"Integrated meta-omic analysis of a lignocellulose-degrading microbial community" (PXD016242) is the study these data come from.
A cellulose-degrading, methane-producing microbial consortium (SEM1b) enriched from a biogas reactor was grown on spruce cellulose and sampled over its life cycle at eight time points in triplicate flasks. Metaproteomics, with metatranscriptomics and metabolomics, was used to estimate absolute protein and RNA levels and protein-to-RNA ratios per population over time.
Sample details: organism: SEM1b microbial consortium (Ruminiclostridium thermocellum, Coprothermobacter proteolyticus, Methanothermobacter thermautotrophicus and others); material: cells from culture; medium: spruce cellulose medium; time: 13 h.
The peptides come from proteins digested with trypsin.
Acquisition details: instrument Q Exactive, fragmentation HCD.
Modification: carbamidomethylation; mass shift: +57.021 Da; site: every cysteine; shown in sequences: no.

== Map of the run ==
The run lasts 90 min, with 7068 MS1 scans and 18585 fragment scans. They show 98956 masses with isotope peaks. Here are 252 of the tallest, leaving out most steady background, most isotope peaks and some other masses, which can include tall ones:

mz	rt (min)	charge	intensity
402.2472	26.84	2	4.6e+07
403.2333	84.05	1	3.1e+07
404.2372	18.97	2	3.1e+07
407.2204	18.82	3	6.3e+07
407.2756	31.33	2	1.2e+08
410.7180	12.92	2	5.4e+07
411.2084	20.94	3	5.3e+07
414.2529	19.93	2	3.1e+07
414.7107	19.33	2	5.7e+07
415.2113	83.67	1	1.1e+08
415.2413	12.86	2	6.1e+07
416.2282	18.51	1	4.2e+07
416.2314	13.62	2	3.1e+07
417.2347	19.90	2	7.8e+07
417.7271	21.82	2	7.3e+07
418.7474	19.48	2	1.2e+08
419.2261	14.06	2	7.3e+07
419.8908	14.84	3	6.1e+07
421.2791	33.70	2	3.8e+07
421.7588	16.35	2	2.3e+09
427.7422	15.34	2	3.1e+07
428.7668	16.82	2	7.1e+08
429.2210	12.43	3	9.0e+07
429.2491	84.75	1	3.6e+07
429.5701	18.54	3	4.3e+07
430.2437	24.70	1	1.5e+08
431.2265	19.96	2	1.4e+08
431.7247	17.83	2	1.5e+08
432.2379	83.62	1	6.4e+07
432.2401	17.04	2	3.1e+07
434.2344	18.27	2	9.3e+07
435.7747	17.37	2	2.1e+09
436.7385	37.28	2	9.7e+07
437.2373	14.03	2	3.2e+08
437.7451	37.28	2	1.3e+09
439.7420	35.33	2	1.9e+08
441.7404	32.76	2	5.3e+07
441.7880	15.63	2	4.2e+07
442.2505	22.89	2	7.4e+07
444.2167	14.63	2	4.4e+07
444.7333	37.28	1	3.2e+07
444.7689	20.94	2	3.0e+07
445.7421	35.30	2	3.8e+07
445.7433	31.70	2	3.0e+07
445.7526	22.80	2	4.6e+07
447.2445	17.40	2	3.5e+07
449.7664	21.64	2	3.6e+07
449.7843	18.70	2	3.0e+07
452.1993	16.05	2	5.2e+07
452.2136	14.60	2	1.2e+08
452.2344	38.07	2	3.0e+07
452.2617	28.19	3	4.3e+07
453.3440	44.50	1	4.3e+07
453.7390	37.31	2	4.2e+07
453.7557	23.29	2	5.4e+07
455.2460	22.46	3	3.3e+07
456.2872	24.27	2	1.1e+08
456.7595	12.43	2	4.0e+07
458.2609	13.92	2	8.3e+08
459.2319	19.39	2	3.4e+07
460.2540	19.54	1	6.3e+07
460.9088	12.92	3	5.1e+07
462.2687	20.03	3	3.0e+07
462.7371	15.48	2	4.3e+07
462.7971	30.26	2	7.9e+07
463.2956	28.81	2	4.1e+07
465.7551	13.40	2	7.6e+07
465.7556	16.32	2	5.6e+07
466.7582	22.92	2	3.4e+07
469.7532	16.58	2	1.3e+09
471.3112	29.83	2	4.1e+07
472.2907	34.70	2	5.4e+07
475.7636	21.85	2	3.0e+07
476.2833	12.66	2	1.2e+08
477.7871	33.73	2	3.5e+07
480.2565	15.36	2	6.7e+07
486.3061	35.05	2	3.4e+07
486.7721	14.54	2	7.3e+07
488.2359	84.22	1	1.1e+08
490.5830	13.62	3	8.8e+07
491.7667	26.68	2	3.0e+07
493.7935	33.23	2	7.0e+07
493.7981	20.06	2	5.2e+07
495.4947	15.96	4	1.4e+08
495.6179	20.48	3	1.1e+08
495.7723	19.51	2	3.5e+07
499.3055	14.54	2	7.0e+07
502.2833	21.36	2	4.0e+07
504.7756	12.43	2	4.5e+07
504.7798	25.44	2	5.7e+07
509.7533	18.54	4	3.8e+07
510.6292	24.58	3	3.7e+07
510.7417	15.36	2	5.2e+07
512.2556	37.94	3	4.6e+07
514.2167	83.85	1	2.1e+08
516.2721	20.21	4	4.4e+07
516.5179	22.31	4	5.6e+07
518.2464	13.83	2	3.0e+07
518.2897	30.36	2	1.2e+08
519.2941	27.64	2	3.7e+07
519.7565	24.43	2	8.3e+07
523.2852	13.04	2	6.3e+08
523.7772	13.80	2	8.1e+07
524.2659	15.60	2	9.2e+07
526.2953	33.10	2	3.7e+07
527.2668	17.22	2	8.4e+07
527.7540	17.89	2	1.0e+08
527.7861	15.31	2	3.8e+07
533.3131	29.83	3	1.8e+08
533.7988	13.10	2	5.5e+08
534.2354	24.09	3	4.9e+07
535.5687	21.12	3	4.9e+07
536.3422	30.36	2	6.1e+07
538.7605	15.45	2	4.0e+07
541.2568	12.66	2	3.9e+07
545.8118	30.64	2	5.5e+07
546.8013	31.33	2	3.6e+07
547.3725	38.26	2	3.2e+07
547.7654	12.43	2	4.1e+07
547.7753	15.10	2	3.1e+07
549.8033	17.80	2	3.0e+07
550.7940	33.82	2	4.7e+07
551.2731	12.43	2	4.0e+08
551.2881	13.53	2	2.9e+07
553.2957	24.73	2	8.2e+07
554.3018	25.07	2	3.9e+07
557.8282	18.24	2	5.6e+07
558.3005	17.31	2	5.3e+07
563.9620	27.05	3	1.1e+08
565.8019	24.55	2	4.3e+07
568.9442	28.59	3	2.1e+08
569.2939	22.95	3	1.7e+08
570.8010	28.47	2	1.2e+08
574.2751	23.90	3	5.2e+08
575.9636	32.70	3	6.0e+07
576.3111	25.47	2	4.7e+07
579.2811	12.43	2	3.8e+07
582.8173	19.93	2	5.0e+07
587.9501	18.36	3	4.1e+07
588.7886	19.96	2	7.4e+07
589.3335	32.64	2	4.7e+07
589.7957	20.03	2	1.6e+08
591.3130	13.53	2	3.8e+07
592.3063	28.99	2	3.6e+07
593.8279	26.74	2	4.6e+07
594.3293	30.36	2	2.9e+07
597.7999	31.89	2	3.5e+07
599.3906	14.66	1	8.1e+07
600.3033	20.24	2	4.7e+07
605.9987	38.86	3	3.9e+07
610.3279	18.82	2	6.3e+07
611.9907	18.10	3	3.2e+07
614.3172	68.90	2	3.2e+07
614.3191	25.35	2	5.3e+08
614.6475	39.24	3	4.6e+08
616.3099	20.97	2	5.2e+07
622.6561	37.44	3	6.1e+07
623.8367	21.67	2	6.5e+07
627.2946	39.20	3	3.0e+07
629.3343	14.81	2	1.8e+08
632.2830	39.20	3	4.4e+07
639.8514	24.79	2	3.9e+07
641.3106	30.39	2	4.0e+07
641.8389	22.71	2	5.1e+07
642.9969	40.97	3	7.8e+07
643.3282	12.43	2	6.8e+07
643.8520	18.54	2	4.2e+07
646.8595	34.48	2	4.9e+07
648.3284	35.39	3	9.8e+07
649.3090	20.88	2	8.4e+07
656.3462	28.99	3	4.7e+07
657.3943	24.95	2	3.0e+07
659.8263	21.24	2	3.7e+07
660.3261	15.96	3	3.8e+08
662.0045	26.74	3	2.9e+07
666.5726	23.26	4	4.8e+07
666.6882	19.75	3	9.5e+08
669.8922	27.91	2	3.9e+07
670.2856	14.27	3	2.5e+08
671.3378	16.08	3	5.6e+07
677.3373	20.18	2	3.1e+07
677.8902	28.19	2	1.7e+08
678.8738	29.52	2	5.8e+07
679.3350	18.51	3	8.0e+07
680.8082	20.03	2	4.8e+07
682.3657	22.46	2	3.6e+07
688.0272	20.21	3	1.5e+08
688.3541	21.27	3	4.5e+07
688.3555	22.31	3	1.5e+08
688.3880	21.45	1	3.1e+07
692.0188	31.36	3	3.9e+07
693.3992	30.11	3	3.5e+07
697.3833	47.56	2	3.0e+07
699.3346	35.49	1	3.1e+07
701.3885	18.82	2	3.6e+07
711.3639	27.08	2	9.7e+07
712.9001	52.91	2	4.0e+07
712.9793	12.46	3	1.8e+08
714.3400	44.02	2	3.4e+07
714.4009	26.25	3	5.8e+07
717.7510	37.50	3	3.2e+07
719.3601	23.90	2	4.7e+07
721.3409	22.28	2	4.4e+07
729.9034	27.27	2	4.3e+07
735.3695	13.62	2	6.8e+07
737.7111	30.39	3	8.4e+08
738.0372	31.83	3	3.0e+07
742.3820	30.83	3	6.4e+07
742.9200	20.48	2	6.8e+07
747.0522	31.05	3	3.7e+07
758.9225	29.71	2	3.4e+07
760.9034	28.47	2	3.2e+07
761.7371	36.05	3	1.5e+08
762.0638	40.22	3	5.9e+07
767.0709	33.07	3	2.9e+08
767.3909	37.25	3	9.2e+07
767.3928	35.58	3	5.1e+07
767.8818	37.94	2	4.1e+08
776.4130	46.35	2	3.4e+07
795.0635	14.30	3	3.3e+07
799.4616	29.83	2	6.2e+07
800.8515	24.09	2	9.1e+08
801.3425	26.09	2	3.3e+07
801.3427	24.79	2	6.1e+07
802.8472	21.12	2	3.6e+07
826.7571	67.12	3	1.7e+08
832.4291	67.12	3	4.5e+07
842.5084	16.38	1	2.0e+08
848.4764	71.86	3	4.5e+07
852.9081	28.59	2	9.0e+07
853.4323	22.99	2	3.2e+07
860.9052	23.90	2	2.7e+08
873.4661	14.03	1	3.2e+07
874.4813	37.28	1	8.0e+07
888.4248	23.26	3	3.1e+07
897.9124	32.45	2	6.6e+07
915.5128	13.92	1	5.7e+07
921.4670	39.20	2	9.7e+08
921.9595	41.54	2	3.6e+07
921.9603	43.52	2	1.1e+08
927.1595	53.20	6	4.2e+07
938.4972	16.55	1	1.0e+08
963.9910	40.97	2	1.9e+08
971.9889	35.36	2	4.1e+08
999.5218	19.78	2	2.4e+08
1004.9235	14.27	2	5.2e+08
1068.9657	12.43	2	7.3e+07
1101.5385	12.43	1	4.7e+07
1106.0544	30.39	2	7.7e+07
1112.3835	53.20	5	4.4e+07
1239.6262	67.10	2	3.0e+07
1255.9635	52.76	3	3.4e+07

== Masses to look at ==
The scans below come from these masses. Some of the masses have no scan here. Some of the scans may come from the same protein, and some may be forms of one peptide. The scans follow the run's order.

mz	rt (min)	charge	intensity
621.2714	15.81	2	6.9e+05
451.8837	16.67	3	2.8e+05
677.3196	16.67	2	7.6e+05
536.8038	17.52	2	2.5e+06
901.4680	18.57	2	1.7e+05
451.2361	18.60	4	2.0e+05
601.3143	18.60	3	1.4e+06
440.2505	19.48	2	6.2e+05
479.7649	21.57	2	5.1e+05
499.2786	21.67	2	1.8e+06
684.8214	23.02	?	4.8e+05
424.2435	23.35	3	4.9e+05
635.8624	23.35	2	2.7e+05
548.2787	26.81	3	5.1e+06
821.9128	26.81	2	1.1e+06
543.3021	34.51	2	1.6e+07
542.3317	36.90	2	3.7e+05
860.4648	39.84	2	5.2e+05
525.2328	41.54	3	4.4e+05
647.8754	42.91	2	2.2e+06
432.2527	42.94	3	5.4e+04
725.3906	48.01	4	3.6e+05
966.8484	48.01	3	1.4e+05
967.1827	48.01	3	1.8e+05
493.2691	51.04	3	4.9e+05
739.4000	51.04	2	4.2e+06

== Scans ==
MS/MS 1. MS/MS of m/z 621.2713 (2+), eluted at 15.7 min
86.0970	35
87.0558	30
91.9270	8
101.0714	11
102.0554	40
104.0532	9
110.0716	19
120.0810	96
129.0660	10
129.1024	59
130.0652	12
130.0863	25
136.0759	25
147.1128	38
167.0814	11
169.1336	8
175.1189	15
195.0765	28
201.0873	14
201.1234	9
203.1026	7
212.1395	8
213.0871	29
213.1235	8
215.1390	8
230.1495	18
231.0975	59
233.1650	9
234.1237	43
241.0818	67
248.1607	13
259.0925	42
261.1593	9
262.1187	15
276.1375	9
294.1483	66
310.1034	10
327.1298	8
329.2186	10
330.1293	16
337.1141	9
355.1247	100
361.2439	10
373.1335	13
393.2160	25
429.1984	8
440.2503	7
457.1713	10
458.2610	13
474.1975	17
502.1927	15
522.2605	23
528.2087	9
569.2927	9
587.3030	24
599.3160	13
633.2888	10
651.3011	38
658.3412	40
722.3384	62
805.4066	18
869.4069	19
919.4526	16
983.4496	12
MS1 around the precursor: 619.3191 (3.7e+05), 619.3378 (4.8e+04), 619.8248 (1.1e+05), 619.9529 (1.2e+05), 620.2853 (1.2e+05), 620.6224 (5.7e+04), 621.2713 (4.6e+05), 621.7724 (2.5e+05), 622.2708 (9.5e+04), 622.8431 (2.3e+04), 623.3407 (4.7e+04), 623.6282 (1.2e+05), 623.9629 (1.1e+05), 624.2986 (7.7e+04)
Annotated peaks: 355.1247 -> b3-H2O | 120.0810 -> imm. F | 241.0818 -> b2-H2O | 294.1483 -> y2 | 722.3384 -> y6 | 129.1024 -> y1-H2O | 231.0975 -> a2 | 234.1237 -> NF-CO internal | 259.0925 -> b2 | 658.3412 -> y6-CH4SO | 102.0554 -> a1 | 651.3011 -> y5 | 147.1128 -> y1 | 87.0558 -> imm. N | 393.2160 -> y3 | 130.0863 -> y1-NH3 | 587.3030 -> y5-CH4SO | 522.2605 -> y4 | 869.4069 -> y7 | 230.1495 -> y2-CH4SO | 805.4066 -> y7-CH4SO | 330.1293 -> AEE internal | 919.4526 -> y8-CH4SO | 502.1927 -> b4-H2O | 262.1187 -> NF internal | 201.0873 -> AE internal | 373.1335 -> b3 | 458.2610 -> y4-CH4SO | 983.4496 -> y8 | 633.2888 -> y5-H2O | 329.2186 -> y3-CH4SO | 276.1375 -> y2-H2O | 104.0532 -> imm. M | 429.1984 -> AEEV internal
Assignment: EENFAEEVM[Oxidation]K
Reliability: 0.99
Other contenders: -
From: Elongation factor Ts (tsf, A3DE58, Acetivibrio thermocellus)

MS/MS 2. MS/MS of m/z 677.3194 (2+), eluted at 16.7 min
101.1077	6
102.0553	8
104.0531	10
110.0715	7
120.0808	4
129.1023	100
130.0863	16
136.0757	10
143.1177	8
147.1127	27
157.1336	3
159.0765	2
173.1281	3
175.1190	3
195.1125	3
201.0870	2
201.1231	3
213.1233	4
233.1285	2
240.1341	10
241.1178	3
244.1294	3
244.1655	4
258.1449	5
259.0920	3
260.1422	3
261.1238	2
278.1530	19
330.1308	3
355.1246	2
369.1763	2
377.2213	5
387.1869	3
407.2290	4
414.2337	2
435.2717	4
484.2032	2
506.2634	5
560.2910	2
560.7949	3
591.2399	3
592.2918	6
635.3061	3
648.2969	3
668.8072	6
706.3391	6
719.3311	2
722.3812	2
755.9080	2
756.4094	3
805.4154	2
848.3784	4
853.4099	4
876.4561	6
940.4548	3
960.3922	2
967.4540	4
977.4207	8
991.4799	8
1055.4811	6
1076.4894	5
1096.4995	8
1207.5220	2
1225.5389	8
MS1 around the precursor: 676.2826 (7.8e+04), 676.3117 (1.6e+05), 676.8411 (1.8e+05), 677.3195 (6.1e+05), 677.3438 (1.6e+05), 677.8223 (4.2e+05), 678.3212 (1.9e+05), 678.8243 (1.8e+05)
Annotated peaks: 129.1023 -> y1-H2O | 147.1127 -> y1 | 278.1530 -> y2 | 130.0863 -> y1-NH3 | 240.1341 -> b2-H2O | 104.0531 -> imm. M | 1096.4995 -> y9 | 1225.5389 -> y10 | 102.0553 -> imm. E | 977.4207 -> b8 | 668.8072 -> prec-NH3++ | 706.3391 -> y6 | 101.1077 -> a1 | 377.2213 -> y3 | 258.1449 -> b2 | 506.2634 -> y4 | 1076.4894 -> b9 | 848.3784 -> b7 | 967.4540 -> y8 | 853.4099 -> y7 | 120.0808 -> imm. F | 635.3061 -> y5 | 387.1869 -> b3 | 330.1308 -> AEE internal | 259.0920 -> EE internal | 260.1422 -> y2-H2O | 241.1178 -> b2-NH3 | 648.2969 -> b5 | 484.2032 -> b4-NH3 | 960.3922 -> b8-NH3 | 201.0870 -> AE internal | 261.1238 -> y2-NH3 | 369.1763 -> b3-H2O | 719.3311 -> b6 | 1207.5220 -> b10
Assignment: KEENFAEEVMK
Reliability: 0.99
Other contenders: -
From: Elongation factor Ts (tsf, A3DE58, Acetivibrio thermocellus)

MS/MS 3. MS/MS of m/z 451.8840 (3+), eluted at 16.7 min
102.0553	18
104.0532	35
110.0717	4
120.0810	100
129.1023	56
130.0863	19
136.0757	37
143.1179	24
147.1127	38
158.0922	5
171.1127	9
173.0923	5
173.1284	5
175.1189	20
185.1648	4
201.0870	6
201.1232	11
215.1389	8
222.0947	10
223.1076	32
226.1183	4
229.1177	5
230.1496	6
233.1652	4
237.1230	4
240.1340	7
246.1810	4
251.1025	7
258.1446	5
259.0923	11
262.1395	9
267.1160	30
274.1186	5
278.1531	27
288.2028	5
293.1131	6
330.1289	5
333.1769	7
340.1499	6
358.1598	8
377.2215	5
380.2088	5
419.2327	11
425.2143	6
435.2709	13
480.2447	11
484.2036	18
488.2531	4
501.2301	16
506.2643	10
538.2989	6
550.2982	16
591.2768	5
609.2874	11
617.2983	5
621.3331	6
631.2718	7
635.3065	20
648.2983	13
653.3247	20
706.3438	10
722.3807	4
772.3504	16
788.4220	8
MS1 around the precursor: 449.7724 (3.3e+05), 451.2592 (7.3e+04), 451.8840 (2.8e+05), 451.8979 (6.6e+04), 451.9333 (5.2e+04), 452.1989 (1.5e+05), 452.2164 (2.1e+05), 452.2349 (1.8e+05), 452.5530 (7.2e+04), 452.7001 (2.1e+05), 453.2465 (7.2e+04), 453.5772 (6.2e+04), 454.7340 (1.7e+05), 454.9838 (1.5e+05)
The same neutral mass as scan 2, in a different charge state and at about the same time. Recurring here: that scan's b2, b5, y1, y2, y3, y4, y5 and y6.
Annotated peaks: 120.0810 -> imm. F | 129.1023 -> y1-H2O | 147.1127 -> y1 | 104.0532 -> imm. M | 278.1531 -> y2 | 635.3065 -> y5 | 130.0863 -> y1-NH3 | 102.0553 -> imm. E | 484.2036 -> b4-NH3 | 501.2301 -> b4 | 648.2983 -> b5 | 201.1232 -> EV-CO internal | 259.0923 -> EE internal | 506.2643 -> y4 | 706.3438 -> y6 | 358.1598 -> EEV internal | 240.1340 -> b2-H2O | 631.2718 -> b5-NH3 | 201.0870 -> AE internal | 230.1496 -> a2 | 340.1499 -> EEV-H2O internal | 377.2215 -> y3 | 258.1446 -> b2 | 617.2983 -> y5-H2O | 330.1289 -> AEE internal | 229.1177 -> EV internal | 173.0923 -> AE-CO internal | 488.2531 -> y4-H2O
Assignment: KEENFAEEVMK
Reliability: 0.99
Other contenders: -
From: Elongation factor Ts (tsf, A3DE58, Acetivibrio thermocellus)

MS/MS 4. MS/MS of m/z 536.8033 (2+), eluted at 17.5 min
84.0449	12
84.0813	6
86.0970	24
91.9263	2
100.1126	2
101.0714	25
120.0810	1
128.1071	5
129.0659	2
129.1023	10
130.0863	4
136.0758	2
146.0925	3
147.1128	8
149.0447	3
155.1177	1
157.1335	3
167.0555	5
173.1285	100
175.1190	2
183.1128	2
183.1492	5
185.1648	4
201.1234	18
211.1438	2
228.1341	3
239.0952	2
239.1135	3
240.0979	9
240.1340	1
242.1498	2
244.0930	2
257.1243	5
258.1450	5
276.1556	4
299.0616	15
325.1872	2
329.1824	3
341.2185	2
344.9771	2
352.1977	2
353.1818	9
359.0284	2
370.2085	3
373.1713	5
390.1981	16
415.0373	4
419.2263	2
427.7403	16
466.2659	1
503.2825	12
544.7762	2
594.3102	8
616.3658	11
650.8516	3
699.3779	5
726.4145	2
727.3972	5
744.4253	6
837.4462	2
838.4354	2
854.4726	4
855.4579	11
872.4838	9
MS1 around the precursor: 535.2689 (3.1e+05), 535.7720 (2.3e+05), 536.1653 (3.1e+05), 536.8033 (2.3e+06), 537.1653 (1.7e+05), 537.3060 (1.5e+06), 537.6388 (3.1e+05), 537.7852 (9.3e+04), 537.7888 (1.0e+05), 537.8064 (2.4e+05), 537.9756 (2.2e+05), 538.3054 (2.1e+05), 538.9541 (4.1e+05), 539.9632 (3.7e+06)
Annotated peaks: 173.1285 -> a2 | 101.0714 -> imm. Q | 86.0970 -> imm. L/I | 201.1234 -> b2 | 427.7403 -> y7-H2O++ | 390.1981 -> y3 | 84.0449 -> imm. E-H2O | 503.2825 -> y4 | 855.4579 -> y7-NH3 | 616.3658 -> y5 | 129.1023 -> y1-H2O | 872.4838 -> y7 | 147.1128 -> y1 | 84.0813 -> imm. K-NH3 | 744.4253 -> y6 | 257.1243 -> QQ internal | 727.3972 -> y6-NH3 | 373.1713 -> y3-NH3 | 258.1450 -> y2-H2O | 130.0863 -> y1-NH3 | 276.1556 -> y2 | 854.4726 -> y7-H2O | 228.1341 -> VQ internal | 370.2085 -> QQL internal | 329.1824 -> b3 | 244.0930 -> NE internal | 341.2185 -> LLN internal | 183.1128 -> b2-H2O | 726.4145 -> y6-H2O | 242.1498 -> QL internal
Assignment: TVQQLLNEK
Reliability: 0.99
Other contenders: -
From: Elongation factor Ts (tsf, A3DE58, Acetivibrio thermocellus)

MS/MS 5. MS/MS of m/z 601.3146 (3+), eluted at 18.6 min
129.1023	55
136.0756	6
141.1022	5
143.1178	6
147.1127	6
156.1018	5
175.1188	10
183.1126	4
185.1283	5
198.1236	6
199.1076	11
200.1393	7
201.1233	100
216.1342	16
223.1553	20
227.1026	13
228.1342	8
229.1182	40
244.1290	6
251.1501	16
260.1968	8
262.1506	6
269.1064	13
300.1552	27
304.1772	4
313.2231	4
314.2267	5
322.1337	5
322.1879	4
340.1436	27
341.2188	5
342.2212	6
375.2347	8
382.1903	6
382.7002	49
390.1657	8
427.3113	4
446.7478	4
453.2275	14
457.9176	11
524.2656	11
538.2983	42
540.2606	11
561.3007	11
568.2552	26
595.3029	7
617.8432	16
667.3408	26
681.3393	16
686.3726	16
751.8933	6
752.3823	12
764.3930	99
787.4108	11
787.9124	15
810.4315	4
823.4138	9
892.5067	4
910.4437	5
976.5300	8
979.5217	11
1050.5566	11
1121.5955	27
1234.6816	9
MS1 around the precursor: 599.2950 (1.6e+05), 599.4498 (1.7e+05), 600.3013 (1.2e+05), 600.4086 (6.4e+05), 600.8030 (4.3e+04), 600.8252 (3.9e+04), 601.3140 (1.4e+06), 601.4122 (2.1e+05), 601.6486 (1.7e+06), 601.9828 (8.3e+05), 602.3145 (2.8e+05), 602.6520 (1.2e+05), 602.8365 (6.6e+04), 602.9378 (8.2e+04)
Annotated peaks: 201.1233 -> a2 | 764.3930 -> y6 | 382.7002 -> y6++ | 538.2983 -> y4 | 229.1182 -> b2 | 1121.5955 -> y10 | 340.1436 -> AMH internal | 300.1552 -> b3 | 667.3408 -> y5 | 568.2552 -> b5 | 223.1553 -> HI-CO internal | 251.1501 -> HI internal | 216.1342 -> SK internal | 617.8432 -> y11++ | 686.3726 -> y12++ | 681.3393 -> b6 | 787.9124 -> y14++ 13C | 453.2275 -> IAMH internal | 227.1026 -> PE internal | 269.1064 -> MH internal | 752.3823 -> b7 | 787.4108 -> y14++ | 561.3007 -> y10++ | 199.1076 -> PE-CO internal | 1050.5566 -> y9 | 979.5217 -> y8 | 540.2606 -> a5 | 175.1188 -> y1 | 823.4138 -> b8 | 1234.6816 -> y11 | 390.1657 -> PEY internal | 375.2347 -> y3 | 262.1506 -> y2 | 751.8933 -> y13++ | 198.1236 -> SK-H2O internal | 136.0756 -> imm. Y | 382.1903 -> MHI internal | 185.1283 -> IA internal | 910.4437 -> b9 | 322.1879 -> HIA internal | 446.7478 -> y7++
Assignment: DIAMHIAASKPEYISR
Reliability: 0.99
Other contenders: -
From: Elongation factor Ts (tsf, A3DE58, Acetivibrio thermocellus)

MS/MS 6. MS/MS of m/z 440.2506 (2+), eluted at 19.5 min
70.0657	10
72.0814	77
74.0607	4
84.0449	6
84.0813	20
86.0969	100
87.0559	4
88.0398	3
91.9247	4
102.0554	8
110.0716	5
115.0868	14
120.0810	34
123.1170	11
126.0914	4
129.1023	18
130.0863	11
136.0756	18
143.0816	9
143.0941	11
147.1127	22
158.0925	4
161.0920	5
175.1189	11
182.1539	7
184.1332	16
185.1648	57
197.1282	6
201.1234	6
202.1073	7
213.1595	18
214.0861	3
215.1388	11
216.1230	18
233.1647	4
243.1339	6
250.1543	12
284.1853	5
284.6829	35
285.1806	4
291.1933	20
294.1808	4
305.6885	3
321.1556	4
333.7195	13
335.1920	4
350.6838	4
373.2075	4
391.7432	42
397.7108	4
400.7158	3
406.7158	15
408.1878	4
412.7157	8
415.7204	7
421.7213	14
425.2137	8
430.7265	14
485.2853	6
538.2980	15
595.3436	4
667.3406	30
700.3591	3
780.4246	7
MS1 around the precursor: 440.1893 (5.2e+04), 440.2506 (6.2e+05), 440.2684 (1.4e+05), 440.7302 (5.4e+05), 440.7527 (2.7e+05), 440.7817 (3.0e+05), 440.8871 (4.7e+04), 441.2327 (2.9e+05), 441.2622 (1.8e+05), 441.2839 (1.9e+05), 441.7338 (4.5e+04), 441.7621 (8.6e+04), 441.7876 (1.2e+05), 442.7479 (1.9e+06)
Annotated peaks: 86.0969 -> imm. L/I | 72.0814 -> imm. V | 185.1648 -> a2 | 667.3406 -> y5 | 213.1595 -> b2 | 136.0756 -> imm. Y | 538.2980 -> y4 | 175.1189 -> y1 | 215.1388 -> LE-CO internal | 102.0554 -> imm. E | 425.2137 -> y3 | 780.4246 -> y6 | 243.1339 -> LE internal | 201.1234 -> LS internal | 84.0449 -> imm. E-H2O | 158.0925 -> y1-NH3 | 321.1556 -> y2-NH3 | 408.1878 -> y3-NH3
Assignment: VLELSYR
Reliability: 0.85
Other contenders: -
From: ATPase AAA-2 domain protein (Cthe_1789, A3DGD1, Acetivibrio thermocellus)

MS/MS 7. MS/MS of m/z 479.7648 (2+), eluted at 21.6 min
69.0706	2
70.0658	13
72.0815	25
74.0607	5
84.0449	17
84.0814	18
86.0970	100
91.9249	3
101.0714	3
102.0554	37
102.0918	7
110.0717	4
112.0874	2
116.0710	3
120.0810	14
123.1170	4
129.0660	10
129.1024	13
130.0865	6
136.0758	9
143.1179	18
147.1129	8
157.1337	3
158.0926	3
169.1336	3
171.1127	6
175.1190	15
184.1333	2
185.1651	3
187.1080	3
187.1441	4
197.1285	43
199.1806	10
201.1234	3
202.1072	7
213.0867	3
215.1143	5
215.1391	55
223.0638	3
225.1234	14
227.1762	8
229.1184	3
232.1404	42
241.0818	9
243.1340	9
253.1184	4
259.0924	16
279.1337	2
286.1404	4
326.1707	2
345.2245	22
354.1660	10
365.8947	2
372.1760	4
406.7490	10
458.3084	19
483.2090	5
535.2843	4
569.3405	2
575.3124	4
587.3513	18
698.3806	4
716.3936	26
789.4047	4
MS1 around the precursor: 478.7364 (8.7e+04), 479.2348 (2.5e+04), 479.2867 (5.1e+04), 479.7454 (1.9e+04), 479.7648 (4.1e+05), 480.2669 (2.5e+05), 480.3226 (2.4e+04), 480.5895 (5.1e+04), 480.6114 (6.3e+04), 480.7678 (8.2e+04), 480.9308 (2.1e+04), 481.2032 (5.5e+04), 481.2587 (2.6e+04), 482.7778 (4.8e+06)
Annotated peaks: 86.0970 -> imm. L/I | 215.1391 -> a2 | 232.1404 -> y2 | 102.0554 -> a1 | 716.3936 -> y6 | 345.2245 -> y3 | 458.3084 -> y4 | 587.3513 -> y5 | 143.1179 -> IG-CO internal | 84.0449 -> imm. E-H2O | 259.0924 -> EE internal | 175.1190 -> y1 | 225.1234 -> b2-H2O | 354.1660 -> b3-H2O | 199.1806 -> LI-CO internal | 243.1340 -> b2 | 241.0818 -> EE-H2O internal | 227.1762 -> LI internal | 171.1127 -> IG internal | 215.1143 -> y2-NH3 | 483.2090 -> b4-H2O | 372.1760 -> b3 | 698.3806 -> y6-H2O | 158.0926 -> y1-NH3 | 569.3405 -> y5-H2O | 112.0874 -> imm. R-NH3
Assignment: EIEELIGR
Reliability: 0.99
Other contenders: -
From: ATPase AAA-2 domain protein (Cthe_1789, A3DGD1, Acetivibrio thermocellus)

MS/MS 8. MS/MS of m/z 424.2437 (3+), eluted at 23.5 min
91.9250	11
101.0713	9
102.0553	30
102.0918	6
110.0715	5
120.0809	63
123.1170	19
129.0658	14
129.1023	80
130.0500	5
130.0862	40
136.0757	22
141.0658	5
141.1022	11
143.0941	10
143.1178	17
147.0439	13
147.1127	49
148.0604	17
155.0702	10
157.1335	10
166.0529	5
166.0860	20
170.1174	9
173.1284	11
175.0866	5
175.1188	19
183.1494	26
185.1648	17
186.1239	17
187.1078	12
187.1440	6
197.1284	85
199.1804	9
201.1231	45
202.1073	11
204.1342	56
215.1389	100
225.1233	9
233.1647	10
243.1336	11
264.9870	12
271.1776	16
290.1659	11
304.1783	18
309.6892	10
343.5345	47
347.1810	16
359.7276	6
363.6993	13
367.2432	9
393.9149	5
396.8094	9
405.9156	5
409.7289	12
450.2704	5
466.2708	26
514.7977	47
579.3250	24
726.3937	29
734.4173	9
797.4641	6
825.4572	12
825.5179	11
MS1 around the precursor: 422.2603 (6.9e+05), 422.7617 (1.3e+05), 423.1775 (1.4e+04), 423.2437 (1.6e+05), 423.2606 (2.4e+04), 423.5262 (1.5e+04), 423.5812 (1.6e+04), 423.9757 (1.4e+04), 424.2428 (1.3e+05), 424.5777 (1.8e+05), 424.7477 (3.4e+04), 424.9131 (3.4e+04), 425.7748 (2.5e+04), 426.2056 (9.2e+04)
Annotated peaks: 215.1389 -> a2 | 129.1023 -> y1-H2O | 120.0809 -> imm. F | 204.1342 -> y2 | 147.1127 -> y1 | 343.5345 -> y9+++ | 514.7977 -> y9++ | 130.0862 -> y1-NH3 | 102.0553 -> a1 | 726.3937 -> PIRPDF internal | 466.2708 -> y8++ | 579.3250 -> PIRPD internal | 186.1239 -> y2-H2O | 409.7289 -> y7++ | 187.1078 -> y2-NH3 | 243.1336 -> b2 | 225.1233 -> b2-H2O | 367.2432 -> PIR internal | 450.2704 -> y4
Assignment: ELPIRPDFVGK
Reliability: 0.99
Other contenders: -
From: Bifunctional protein PyrR (pyrR, F4LVN6, Tepidanaerobacter acetatoxydans)

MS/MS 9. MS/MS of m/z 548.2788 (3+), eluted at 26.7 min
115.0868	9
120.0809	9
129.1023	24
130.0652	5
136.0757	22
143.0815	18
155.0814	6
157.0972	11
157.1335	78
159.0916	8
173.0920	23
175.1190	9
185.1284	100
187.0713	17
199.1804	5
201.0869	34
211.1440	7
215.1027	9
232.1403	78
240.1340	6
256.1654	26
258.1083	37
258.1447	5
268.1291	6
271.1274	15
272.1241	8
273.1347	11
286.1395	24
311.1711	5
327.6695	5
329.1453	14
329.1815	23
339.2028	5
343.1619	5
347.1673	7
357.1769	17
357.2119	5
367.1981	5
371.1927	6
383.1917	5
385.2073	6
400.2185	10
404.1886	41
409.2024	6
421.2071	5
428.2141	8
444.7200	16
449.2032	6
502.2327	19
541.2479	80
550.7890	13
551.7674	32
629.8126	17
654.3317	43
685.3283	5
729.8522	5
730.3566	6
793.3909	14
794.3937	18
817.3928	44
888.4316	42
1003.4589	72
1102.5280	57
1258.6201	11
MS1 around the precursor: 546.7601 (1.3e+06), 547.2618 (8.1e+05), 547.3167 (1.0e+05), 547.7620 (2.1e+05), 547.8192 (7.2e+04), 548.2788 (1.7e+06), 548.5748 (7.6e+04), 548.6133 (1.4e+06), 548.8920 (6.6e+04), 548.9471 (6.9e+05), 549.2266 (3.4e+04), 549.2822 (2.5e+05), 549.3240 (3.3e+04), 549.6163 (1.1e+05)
Annotated peaks: 185.1284 -> b2 | 541.2479 -> y5 | 232.1403 -> y2 | 157.1335 -> a2 | 1003.4589 -> y9 | 1102.5280 -> y10 | 817.3928 -> y7 | 654.3317 -> y6 | 888.4316 -> y8 | 404.1886 -> y4 | 258.1083 -> AEG internal | 201.0869 -> AE internal | 551.7674 -> y10++ | 256.1654 -> b3 | 129.1023 -> GV-CO internal | 286.1395 -> EGV internal | 173.0920 -> AE-CO internal | 136.0757 -> imm. Y | 502.2327 -> y9++ | 143.0815 -> AA internal | 357.1769 -> AEGV internal | 629.8126 -> y12++ | 187.0713 -> EG internal | 444.7200 -> y8++ | 271.1274 -> y5++ | 329.1453 -> AAEG internal | 1258.6201 -> y12 | 157.0972 -> GV internal | 115.0868 -> AA-CO internal | 215.1027 -> VD internal | 175.1190 -> y1 | 272.1241 -> AAE internal | 347.1673 -> y3 | 449.2032 -> VDAY internal | 385.2073 -> b4 | 730.3566 -> y14++ 13C | 268.1291 -> EGV-H2O internal | 409.2024 -> y7++ | 371.1927 -> GVVD internal | 729.8522 -> y14++ | 357.2119 -> a4 | 327.6695 -> y6++ | 367.1981 -> b4-H2O | 685.3283 -> y13-H2O++
Assignment: IAAEGVVDAYIHGDGR
Reliability: 0.99
Other contenders: -
From: Elongation factor Ts (tsf, A3DE58, Acetivibrio thermocellus)

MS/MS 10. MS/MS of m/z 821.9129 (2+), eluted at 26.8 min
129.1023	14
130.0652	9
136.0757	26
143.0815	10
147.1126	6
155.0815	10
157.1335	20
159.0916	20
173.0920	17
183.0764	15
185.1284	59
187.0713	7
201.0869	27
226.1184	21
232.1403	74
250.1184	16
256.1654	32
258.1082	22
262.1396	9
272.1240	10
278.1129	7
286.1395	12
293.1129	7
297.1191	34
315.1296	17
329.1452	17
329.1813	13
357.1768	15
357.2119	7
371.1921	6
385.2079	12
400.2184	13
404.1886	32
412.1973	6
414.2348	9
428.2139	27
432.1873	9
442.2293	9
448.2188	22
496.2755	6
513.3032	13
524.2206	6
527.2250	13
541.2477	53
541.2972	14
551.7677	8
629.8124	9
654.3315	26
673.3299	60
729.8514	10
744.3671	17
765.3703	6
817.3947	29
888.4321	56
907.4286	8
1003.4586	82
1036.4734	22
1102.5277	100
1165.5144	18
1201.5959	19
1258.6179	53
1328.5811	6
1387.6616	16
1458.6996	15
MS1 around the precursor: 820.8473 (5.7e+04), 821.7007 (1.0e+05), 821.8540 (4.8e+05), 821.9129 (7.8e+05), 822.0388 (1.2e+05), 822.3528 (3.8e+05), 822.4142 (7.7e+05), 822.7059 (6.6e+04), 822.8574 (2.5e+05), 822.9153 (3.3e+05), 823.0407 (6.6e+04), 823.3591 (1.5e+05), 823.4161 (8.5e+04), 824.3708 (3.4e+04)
Same neutral mass as scan 9, in a different charge state and at about the same time. Recurring here: that scan's y7, y8, y9, y10, y10++, y12, y12++ and y14++.
Annotated peaks: 1102.5277 -> y10 | 1003.4586 -> y9 | 232.1403 -> y2 | 185.1284 -> b2 | 888.4321 -> y8 | 1258.6179 -> y12 | 541.2477 -> y5 | 404.1886 -> y4 | 256.1654 -> b3 | 817.3947 -> y7 | 201.0869 -> AE internal | 136.0757 -> imm. Y | 654.3315 -> y6 | 258.1082 -> AEG internal | 157.1335 -> a2 | 1201.5959 -> y11 | 173.0920 -> AE-CO internal | 329.1452 -> AAEG internal | 1387.6616 -> y13 | 1458.6996 -> y14 | 183.0764 -> AE-H2O internal | 357.1768 -> AEGV internal | 541.2972 -> b6 | 513.3032 -> a6 | 286.1395 -> EGV internal | 385.2079 -> b4 | 729.8514 -> y14++ | 143.0815 -> AA internal | 272.1240 -> AAE internal | 442.2293 -> b5 | 629.8124 -> y12++ | 414.2348 -> a5 | 551.7677 -> y10++ | 357.2119 -> a4 | 187.0713 -> EG internal | 371.1921 -> GVVD internal | 524.2206 -> y5-NH3 | 765.3703 -> y15++
Assignment: IAAEGVVDAYIHGDGR
Reliability: 0.99
Other contenders: -
From: Elongation factor Ts (tsf, A3DE58, Acetivibrio thermocellus)

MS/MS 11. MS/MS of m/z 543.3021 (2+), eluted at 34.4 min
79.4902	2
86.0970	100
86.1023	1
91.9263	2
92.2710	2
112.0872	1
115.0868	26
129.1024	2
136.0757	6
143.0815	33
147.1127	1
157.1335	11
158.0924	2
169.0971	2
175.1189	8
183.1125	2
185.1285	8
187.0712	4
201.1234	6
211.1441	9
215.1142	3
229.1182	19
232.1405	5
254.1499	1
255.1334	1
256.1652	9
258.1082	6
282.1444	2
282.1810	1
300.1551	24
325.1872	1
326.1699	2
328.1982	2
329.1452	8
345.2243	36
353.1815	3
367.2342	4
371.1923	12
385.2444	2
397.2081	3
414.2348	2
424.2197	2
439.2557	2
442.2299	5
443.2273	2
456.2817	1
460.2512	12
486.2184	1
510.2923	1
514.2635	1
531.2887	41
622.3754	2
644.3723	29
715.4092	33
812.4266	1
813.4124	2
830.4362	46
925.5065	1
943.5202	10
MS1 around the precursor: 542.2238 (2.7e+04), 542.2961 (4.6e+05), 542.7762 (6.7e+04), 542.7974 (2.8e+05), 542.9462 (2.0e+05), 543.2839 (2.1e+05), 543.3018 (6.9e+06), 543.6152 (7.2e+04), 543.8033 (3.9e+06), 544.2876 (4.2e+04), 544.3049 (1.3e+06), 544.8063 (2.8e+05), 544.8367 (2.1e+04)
Annotated peaks: 86.0970 -> imm. L/I | 830.4362 -> y8 | 531.2887 -> y5 | 345.2243 -> y3 | 715.4092 -> y7 | 143.0815 -> b2 | 644.3723 -> y6 | 115.0868 -> a2 | 300.1551 -> ALD internal | 229.1182 -> LD internal | 460.2512 -> y4 | 371.1923 -> b4 | 157.1335 -> AL-CO internal | 943.5202 -> y9 | 256.1652 -> b3 | 185.1285 -> AL internal | 175.1189 -> y1 | 201.1234 -> LD-CO internal | 442.2299 -> b5 | 232.1405 -> y2 | 187.0712 -> DA internal | 353.1815 -> b4-H2O | 215.1142 -> y2-NH3 | 414.2348 -> a5 | 158.0924 -> y1-NH3 | 328.1982 -> y3-NH3 | 443.2273 -> y4-NH3 | 813.4124 -> y8-NH3 | 424.2197 -> b5-H2O | 112.0872 -> imm. R-NH3 | 812.4266 -> y8-H2O | 514.2635 -> y5-NH3 | 925.5065 -> y9-H2O
Assignment: AALDALADLGR
Reliability: 0.99
Other contenders: -
From: Bifunctional protein PyrR (pyrR, F4LVN6, Tepidanaerobacter acetatoxydans)

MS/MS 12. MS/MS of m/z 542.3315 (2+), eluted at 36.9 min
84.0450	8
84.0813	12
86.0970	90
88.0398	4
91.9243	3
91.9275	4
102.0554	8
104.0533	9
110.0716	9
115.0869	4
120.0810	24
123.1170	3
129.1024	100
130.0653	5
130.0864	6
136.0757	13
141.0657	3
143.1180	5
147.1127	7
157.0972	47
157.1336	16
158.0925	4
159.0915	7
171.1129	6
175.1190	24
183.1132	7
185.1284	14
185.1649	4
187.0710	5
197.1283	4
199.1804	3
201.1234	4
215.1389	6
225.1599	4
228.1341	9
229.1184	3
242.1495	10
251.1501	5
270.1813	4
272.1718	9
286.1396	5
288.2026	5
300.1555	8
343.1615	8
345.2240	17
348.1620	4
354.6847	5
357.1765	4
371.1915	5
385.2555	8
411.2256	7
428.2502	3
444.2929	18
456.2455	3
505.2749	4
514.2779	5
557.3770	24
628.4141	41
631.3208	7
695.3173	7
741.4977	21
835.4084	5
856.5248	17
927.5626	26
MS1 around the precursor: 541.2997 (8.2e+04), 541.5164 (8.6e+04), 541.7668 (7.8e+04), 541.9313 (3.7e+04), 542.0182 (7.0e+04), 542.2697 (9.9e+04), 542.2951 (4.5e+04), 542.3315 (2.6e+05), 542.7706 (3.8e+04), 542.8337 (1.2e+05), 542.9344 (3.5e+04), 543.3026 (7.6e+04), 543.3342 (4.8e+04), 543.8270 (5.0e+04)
Annotated peaks: 86.0970 -> imm. L/I | 628.4141 -> y6 | 175.1190 -> y1 | 557.3770 -> y5 | 741.4977 -> y7 | 444.2929 -> y4 | 345.2240 -> y3 | 102.0554 -> imm. E | 84.0450 -> imm. E-H2O | 343.1615 -> b3 | 288.2026 -> y2 | 158.0925 -> y1-NH3 | 357.1765 -> ENL internal | 201.1234 -> a2 | 270.1813 -> IVG internal | 428.2502 -> a4 | 456.2455 -> b4 | 229.1184 -> b2
Assignment: VENLAIVGIR
Reliability: 0.99
Other contenders: -
From: Bifunctional protein PyrR (pyrR, F4LVN6, Tepidanaerobacter acetatoxydans)

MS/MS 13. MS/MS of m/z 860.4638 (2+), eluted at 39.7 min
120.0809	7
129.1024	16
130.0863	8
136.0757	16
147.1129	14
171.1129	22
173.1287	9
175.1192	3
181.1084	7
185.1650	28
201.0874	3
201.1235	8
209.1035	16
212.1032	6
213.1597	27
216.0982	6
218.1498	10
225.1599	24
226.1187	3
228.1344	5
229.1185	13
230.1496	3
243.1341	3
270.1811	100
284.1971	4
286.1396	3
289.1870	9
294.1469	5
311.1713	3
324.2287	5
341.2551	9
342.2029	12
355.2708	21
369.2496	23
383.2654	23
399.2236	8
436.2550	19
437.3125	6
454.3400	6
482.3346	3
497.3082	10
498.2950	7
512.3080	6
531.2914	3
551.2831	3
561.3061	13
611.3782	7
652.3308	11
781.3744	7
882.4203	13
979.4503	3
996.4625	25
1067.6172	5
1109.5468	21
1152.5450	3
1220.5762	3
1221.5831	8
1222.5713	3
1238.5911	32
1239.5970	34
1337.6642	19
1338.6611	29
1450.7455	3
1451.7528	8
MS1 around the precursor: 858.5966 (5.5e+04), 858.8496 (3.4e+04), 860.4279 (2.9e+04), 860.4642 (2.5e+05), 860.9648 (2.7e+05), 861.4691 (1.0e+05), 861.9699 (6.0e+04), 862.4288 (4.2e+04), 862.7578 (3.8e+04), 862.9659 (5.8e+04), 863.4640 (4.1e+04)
Annotated peaks: 270.1811 -> b3 | 1239.5970 -> y11 13C | 1238.5911 -> y11 | 1338.6611 -> y12 13C | 185.1650 -> VL-CO internal | 213.1597 -> VL internal | 996.4625 -> y9 | 383.2654 -> b4 | 369.2496 -> GVLV internal | 171.1129 -> b2 | 1109.5468 -> y10 | 355.2708 -> a4 | 1337.6642 -> y12 | 436.2550 -> y4 | 129.1024 -> y1-H2O | 147.1129 -> y1 | 882.4203 -> y8 | 229.1185 -> VE internal | 342.2029 -> LVE internal | 652.3308 -> y6 | 218.1498 -> y2 | 289.1870 -> y3 | 201.1235 -> y2-NH3 | 130.0863 -> y1-NH3 | 611.3782 -> b6 | 120.0809 -> imm. F | 781.3744 -> y7 | 216.0982 -> NT internal | 454.3400 -> a5 | 228.1344 -> IN internal | 482.3346 -> b5 | 1220.5762 -> y11-H2O | 551.2831 -> y5 | 1450.7455 -> y13 | 243.1341 -> EI internal
Assignment: IGVLVEINTETDFAAK
Reliability: 0.99
Other contenders: -
From: Elongation factor Ts (tsf, A3DE58, Acetivibrio thermocellus)

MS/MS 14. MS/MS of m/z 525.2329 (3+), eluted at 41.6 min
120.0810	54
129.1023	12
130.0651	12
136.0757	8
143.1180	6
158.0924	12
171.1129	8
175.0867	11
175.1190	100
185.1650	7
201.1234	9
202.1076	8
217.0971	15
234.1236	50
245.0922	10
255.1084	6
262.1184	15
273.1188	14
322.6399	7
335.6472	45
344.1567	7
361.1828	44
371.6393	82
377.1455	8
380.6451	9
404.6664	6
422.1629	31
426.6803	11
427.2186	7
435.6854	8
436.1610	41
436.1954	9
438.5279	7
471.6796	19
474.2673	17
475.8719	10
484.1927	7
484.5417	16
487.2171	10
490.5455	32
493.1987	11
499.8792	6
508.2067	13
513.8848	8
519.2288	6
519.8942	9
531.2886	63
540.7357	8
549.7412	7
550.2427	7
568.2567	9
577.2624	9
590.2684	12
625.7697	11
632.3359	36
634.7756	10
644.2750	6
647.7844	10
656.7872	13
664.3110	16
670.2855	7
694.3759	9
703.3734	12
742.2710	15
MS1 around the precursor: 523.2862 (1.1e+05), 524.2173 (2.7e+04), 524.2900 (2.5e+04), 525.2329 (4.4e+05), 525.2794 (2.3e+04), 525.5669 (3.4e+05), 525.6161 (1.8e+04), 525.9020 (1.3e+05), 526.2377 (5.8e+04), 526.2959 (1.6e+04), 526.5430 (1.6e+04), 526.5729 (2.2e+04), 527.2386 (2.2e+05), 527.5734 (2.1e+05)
Annotated peaks: nothing assigned
Assignment: unknown

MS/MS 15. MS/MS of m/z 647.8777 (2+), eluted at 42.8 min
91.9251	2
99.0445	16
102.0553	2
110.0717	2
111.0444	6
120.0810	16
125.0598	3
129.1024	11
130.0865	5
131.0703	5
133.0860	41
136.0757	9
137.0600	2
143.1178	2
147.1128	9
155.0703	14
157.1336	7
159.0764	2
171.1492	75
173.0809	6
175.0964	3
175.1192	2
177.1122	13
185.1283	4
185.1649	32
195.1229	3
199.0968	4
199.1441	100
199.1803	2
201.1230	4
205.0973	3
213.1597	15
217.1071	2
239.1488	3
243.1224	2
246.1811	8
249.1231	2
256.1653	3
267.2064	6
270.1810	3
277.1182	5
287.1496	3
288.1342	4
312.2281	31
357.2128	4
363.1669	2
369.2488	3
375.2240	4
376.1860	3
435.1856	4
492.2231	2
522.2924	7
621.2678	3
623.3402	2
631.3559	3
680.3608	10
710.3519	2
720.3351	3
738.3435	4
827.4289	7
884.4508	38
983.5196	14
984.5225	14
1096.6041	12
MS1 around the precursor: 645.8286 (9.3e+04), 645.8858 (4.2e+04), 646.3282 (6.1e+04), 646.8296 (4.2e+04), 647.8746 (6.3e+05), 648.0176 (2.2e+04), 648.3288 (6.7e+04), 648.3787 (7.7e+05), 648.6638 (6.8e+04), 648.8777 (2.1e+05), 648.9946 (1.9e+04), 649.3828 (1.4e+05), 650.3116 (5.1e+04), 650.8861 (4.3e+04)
Annotated peaks: 199.1441 -> b2 | 171.1492 -> a2 | 884.4508 -> y8 | 185.1649 -> VL-CO internal | 312.2281 -> b3 | 120.0810 -> imm. F | 213.1597 -> VL internal | 984.5225 -> y9 13C | 983.5196 -> y9 | 1096.6041 -> y10 | 129.1024 -> y1-H2O | 680.3608 -> y6 | 147.1128 -> y1 | 246.1811 -> y2 | 522.2924 -> y4 | 827.4289 -> y7 | 130.0865 -> y1-NH3 | 277.1182 -> FE internal | 357.2128 -> y3-H2O | 375.2240 -> y3 | 435.1856 -> GTFE internal | 270.1810 -> LVG internal | 205.0973 -> GF internal | 369.2488 -> VLVG internal | 376.1860 -> FEV internal | 623.3402 -> y5 | 159.0764 -> GT internal | 102.0553 -> imm. E | 249.1231 -> TF internal | 363.1669 -> GFGT internal
Assignment: VVLVGFGTFEVK
Reliability: 0.99
Other contenders: -
From: DNA-binding protein HU (hup, L7VSA5, Thermoclostridium stercorarium)

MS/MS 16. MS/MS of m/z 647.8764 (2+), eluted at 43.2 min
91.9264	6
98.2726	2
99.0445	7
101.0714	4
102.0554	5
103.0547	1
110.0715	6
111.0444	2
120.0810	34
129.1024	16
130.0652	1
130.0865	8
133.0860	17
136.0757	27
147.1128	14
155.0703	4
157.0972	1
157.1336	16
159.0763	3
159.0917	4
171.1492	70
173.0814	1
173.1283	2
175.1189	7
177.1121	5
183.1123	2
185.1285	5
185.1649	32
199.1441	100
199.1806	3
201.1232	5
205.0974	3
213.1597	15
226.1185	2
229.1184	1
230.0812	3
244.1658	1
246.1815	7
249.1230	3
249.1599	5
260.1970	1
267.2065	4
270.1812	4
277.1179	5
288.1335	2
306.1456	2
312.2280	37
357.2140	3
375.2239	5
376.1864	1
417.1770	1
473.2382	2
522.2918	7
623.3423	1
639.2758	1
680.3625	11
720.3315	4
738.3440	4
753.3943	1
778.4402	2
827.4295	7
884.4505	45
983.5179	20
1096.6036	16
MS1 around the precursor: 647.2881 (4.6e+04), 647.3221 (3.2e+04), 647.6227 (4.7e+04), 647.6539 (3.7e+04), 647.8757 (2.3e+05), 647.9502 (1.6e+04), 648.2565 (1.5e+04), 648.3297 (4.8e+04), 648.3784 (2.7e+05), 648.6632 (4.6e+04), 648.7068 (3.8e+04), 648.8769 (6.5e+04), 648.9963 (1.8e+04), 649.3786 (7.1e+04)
Same precursor as scan 15 and at about the same time. Shared peaks include scan 15's y3, y4, y5, y6, y7, y8, y9 and y10.
Annotated peaks: 199.1441 -> b2 | 171.1492 -> a2 | 884.4505 -> y8 | 312.2280 -> b3 | 120.0810 -> imm. F | 185.1649 -> VL-CO internal | 983.5179 -> y9 | 1096.6036 -> y10 | 129.1024 -> y1-H2O | 213.1597 -> VL internal | 147.1128 -> y1 | 680.3625 -> y6 | 130.0865 -> y1-NH3 | 522.2918 -> y4 | 827.4295 -> y7 | 246.1815 -> y2 | 102.0554 -> imm. E | 277.1179 -> FE internal | 375.2239 -> y3 | 201.1232 -> EV-CO internal | 270.1812 -> LVG internal | 249.1230 -> TF internal | 357.2140 -> y3-H2O | 159.0763 -> GT internal | 205.0974 -> GF internal | 306.1456 -> FGT internal | 288.1335 -> FGT-H2O internal | 376.1864 -> FEV internal | 229.1184 -> EV internal | 623.3423 -> y5 | 157.0972 -> VG internal
Assignment: VVLVGFGTFEVK
Reliability: 0.99
Other contenders: -
From: DNA-binding protein HU (hup, L7VSA5, Thermoclostridium stercorarium)

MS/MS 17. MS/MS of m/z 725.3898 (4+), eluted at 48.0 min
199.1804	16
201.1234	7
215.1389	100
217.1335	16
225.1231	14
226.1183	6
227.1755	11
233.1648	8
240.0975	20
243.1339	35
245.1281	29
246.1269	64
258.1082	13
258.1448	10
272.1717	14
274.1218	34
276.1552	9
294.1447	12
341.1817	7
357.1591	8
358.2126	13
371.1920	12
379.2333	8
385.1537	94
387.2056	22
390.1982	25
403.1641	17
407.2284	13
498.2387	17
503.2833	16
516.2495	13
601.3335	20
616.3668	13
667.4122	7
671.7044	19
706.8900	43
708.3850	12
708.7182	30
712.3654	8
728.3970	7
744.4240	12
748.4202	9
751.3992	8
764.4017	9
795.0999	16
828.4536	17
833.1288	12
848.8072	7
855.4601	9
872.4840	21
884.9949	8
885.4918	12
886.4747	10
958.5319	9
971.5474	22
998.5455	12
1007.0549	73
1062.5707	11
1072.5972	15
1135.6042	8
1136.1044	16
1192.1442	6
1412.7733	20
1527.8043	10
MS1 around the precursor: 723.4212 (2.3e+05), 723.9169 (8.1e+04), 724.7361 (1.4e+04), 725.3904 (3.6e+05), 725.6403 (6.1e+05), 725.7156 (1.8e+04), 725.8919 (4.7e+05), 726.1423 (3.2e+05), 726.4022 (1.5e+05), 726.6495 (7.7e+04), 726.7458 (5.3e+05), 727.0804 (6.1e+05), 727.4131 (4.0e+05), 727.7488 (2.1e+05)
Compared with scan 4, this peptide measures about 1825.94 Da heavier. Recurring here: that scan's y2, y3, y4, y5, y6 and y7.
Annotated peaks: 215.1389 -> a2 | 385.1537 -> b3-H2O | 1007.0549 -> y17++ | 246.1269 -> IC-CO internal | 706.8900 -> y12++ | 243.1339 -> b2 | 274.1218 -> IC internal | 245.1281 -> PF internal | 390.1982 -> y3 | 387.2056 -> ICL internal | 971.5474 -> y8 | 872.4840 -> y7 | 1412.7733 -> y12 | 601.3335 -> PFIKD internal | 240.0975 -> EQ-H2O internal | 671.7044 -> y17+++ | 828.4536 -> y14++ | 403.1641 -> b3 | 498.2387 -> b4-H2O | 503.2833 -> y4 | 199.1804 -> LL-CO internal | 1136.1044 -> y19++ 13C | 795.0999 -> y20+++ | 217.1335 -> PF-CO internal | 1072.5972 -> y9 | 225.1231 -> b2-H2O | 258.1082 -> EQ internal | 616.3668 -> y5 | 358.2126 -> PFI internal | 516.2495 -> b4 | 744.4240 -> y6 | 998.5455 -> y17-NH3++ | 885.4918 -> y15++ 13C | 371.1920 -> LEQ internal | 227.1755 -> LL internal | 1062.5707 -> y18-NH3++ | 258.1448 -> y2-H2O | 1527.8043 -> y13 | 855.4601 -> y7-NH3 | 764.4017 -> y13++ | 958.5319 -> y16++ | 276.1552 -> y2 | 884.9949 -> y15++ | 1135.6042 -> y19++ | 341.1817 -> KDP internal | 201.1234 -> TV internal | 1192.1442 -> y20++ | 226.1183 -> QP internal
Assignment: EICLLEQPFIKDPDKTVQQLLNEK
Reliability: 0.99
Other contenders: -
From: Elongation factor Ts (tsf, A3DE58, Acetivibrio thermocellus)

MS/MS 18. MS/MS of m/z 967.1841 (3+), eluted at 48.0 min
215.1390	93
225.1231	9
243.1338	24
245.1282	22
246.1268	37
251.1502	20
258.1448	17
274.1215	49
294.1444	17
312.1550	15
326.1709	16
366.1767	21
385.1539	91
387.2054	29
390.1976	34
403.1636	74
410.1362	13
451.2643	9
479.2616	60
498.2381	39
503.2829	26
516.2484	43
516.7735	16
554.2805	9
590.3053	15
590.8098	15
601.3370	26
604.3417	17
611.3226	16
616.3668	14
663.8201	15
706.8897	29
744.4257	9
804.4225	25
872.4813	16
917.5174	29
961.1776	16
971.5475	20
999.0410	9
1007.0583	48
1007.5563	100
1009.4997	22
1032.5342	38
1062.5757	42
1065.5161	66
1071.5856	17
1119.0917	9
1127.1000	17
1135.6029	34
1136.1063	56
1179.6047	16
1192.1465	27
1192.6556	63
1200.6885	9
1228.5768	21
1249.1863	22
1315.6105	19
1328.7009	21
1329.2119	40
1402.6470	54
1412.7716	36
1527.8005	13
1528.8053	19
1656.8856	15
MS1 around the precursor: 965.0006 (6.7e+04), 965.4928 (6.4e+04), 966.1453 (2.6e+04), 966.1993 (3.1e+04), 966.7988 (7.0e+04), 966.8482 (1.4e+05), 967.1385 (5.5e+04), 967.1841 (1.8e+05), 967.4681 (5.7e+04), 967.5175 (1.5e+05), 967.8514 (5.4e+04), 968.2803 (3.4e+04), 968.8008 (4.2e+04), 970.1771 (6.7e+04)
Annotated peaks: 1007.5563 -> y17++ 13C | 215.1390 -> a2 | 385.1539 -> b3-H2O | 403.1636 -> b3 | 1192.6556 -> y20++ 13C | 1136.1063 -> y19++ 13C | 274.1215 -> IC internal | 1007.0583 -> y17++ | 516.2484 -> b4 | 1062.5757 -> y18-NH3++ | 1329.2119 -> y22++ 13C | 498.2381 -> b4-H2O | 246.1268 -> IC-CO internal | 1412.7716 -> y12 | 390.1976 -> y3 | 1135.6029 -> y19++ | 387.2054 -> ICL internal | 706.8897 -> y12++ | 1192.1465 -> y20++ | 503.2829 -> y4 | 601.3370 -> PFIKD internal | 243.1338 -> b2 | 245.1282 -> PF internal | 1328.7009 -> y22++ | 971.5475 -> y8 | 1528.8053 -> y13 13C | 258.1448 -> y2-H2O | 1127.1000 -> y19-NH3++ | 872.4813 -> y7 | 611.3226 -> b5-H2O | 961.1776 -> prec-NH3+++ | 616.3668 -> y5 | 1527.8005 -> y13 | 744.4257 -> y6 | 225.1231 -> b2-H2O | 1200.6885 -> y10
Assignment: EICLLEQPFIKDPDKTVQQLLNEK picked at isotope +1
Reliability: 0.98
Other contenders: -
From: Elongation factor Ts (tsf, A3DE58, Acetivibrio thermocellus)

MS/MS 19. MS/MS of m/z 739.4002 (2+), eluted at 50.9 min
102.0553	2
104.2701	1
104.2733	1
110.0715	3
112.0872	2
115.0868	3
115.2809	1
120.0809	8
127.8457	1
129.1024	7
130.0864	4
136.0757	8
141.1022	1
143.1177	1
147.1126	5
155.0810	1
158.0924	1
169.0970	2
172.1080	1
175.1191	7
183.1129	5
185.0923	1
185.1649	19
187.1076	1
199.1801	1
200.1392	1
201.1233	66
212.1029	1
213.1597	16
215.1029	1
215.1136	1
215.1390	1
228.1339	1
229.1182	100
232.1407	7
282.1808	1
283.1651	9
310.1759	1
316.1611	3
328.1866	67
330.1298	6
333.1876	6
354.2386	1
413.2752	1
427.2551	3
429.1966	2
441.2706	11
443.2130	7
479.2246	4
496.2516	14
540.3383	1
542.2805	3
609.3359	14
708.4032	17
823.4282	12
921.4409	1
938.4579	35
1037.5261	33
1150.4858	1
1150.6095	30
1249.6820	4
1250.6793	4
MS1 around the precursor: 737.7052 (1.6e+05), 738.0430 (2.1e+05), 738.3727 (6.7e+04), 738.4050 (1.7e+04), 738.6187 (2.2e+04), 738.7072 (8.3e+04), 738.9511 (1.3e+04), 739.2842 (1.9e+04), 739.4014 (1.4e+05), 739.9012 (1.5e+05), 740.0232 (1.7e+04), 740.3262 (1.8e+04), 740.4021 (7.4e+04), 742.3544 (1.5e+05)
Annotated peaks: nothing assigned
Assignment: no reliable match

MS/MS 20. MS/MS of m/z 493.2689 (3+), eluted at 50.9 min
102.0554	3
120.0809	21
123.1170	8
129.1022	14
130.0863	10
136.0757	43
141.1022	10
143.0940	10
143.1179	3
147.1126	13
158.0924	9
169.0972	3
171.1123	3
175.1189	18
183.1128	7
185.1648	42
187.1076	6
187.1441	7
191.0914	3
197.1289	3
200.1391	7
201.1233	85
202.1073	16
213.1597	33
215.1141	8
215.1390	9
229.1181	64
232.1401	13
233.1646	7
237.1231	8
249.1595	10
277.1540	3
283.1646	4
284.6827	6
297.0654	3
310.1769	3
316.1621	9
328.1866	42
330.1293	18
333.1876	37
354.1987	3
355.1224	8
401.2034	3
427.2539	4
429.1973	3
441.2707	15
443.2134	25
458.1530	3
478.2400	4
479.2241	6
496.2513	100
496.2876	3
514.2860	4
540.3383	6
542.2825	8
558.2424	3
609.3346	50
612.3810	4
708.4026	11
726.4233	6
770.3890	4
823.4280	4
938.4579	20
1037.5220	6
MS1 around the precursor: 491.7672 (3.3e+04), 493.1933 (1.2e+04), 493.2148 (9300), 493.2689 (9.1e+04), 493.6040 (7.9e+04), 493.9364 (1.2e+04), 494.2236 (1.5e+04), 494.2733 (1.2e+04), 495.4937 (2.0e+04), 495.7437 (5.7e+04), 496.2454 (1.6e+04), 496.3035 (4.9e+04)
Annotated peaks: nothing assigned
Assignment: unassigned

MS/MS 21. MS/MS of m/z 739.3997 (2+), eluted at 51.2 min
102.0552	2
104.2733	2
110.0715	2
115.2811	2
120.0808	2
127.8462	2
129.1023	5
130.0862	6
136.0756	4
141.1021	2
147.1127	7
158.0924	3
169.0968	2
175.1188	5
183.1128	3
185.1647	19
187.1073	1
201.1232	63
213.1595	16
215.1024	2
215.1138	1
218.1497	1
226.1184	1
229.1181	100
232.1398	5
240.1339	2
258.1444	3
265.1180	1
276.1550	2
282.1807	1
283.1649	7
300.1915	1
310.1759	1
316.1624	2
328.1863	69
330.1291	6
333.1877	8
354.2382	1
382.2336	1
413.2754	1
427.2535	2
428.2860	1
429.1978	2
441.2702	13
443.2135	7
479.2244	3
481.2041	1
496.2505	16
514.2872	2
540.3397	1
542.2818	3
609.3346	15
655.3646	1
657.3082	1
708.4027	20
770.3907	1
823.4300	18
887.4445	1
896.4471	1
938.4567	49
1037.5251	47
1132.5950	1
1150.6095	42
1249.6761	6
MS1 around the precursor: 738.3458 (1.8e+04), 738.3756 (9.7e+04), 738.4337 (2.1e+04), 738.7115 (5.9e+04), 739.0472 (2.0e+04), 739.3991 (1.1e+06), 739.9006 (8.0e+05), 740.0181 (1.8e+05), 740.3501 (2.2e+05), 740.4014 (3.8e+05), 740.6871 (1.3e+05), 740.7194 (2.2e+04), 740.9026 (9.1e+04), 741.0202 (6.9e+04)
Annotated peaks: nothing assigned
Assignment: none found

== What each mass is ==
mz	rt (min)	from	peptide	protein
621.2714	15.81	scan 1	EENFAEEVM[Oxidation]K	tsf
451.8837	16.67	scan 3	KEENFAEEVMK	tsf
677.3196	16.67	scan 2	KEENFAEEVMK	tsf
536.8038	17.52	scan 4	TVQQLLNEK	tsf
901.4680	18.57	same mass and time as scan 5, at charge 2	DIAMHIAASKPEYISR	tsf
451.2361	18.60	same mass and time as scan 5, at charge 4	DIAMHIAASKPEYISR	tsf
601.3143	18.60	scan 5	DIAMHIAASKPEYISR	tsf
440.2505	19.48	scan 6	VLELSYR	ATPase AAA-2 domain protein (A3DGD1)
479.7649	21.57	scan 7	EIEELIGR	ATPase AAA-2 domain protein (A3DGD1)
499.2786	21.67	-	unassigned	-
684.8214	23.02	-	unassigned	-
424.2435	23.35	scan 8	ELPIRPDFVGK	pyrR
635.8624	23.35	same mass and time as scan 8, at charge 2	ELPIRPDFVGK	pyrR
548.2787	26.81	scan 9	IAAEGVVDAYIHGDGR	tsf
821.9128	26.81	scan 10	IAAEGVVDAYIHGDGR	tsf
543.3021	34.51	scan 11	AALDALADLGR	pyrR
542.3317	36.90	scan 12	VENLAIVGIR	pyrR
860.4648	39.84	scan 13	IGVLVEINTETDFAAK	tsf
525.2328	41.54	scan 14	unassigned	-
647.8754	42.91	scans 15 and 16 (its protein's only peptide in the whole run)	VVLVGFGTFEVK	hup (rests on one peptide)
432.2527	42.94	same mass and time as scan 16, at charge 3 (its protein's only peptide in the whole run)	VVLVGFGTFEVK	hup (rests on one peptide)
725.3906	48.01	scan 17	EICLLEQPFIKDPDKTVQQLLNEK	tsf
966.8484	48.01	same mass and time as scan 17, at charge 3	EICLLEQPFIKDPDKTVQQLLNEK	tsf
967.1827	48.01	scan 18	EICLLEQPFIKDPDKTVQQLLNEK picked at isotope +1	tsf
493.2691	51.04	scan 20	unassigned	-
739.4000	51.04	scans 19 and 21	unassigned	-

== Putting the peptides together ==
- Scans 1, 2, 3, 4, 5, 9, 10, 13, 17 and 18: 7 peptides of Elongation factor Ts (tsf, A3DE58, Acetivibrio thermocellus). These scans cover residues 54-85, 95-110, 153-176 and 201-211 of its 215 residues.
- Scans 6 and 7: 2 peptides of ATPase AAA-2 domain protein (Cthe_1789, A3DGD1, Acetivibrio thermocellus). These scans cover residues 62-69 and 86-92 of its 818 residues.
- Scans 8, 11 and 12: 3 peptides of Bifunctional protein PyrR (pyrR, F4LVN6, Tepidanaerobacter acetatoxydans). These scans cover residues 31-40, 114-124 and 140-150 of its 178 residues.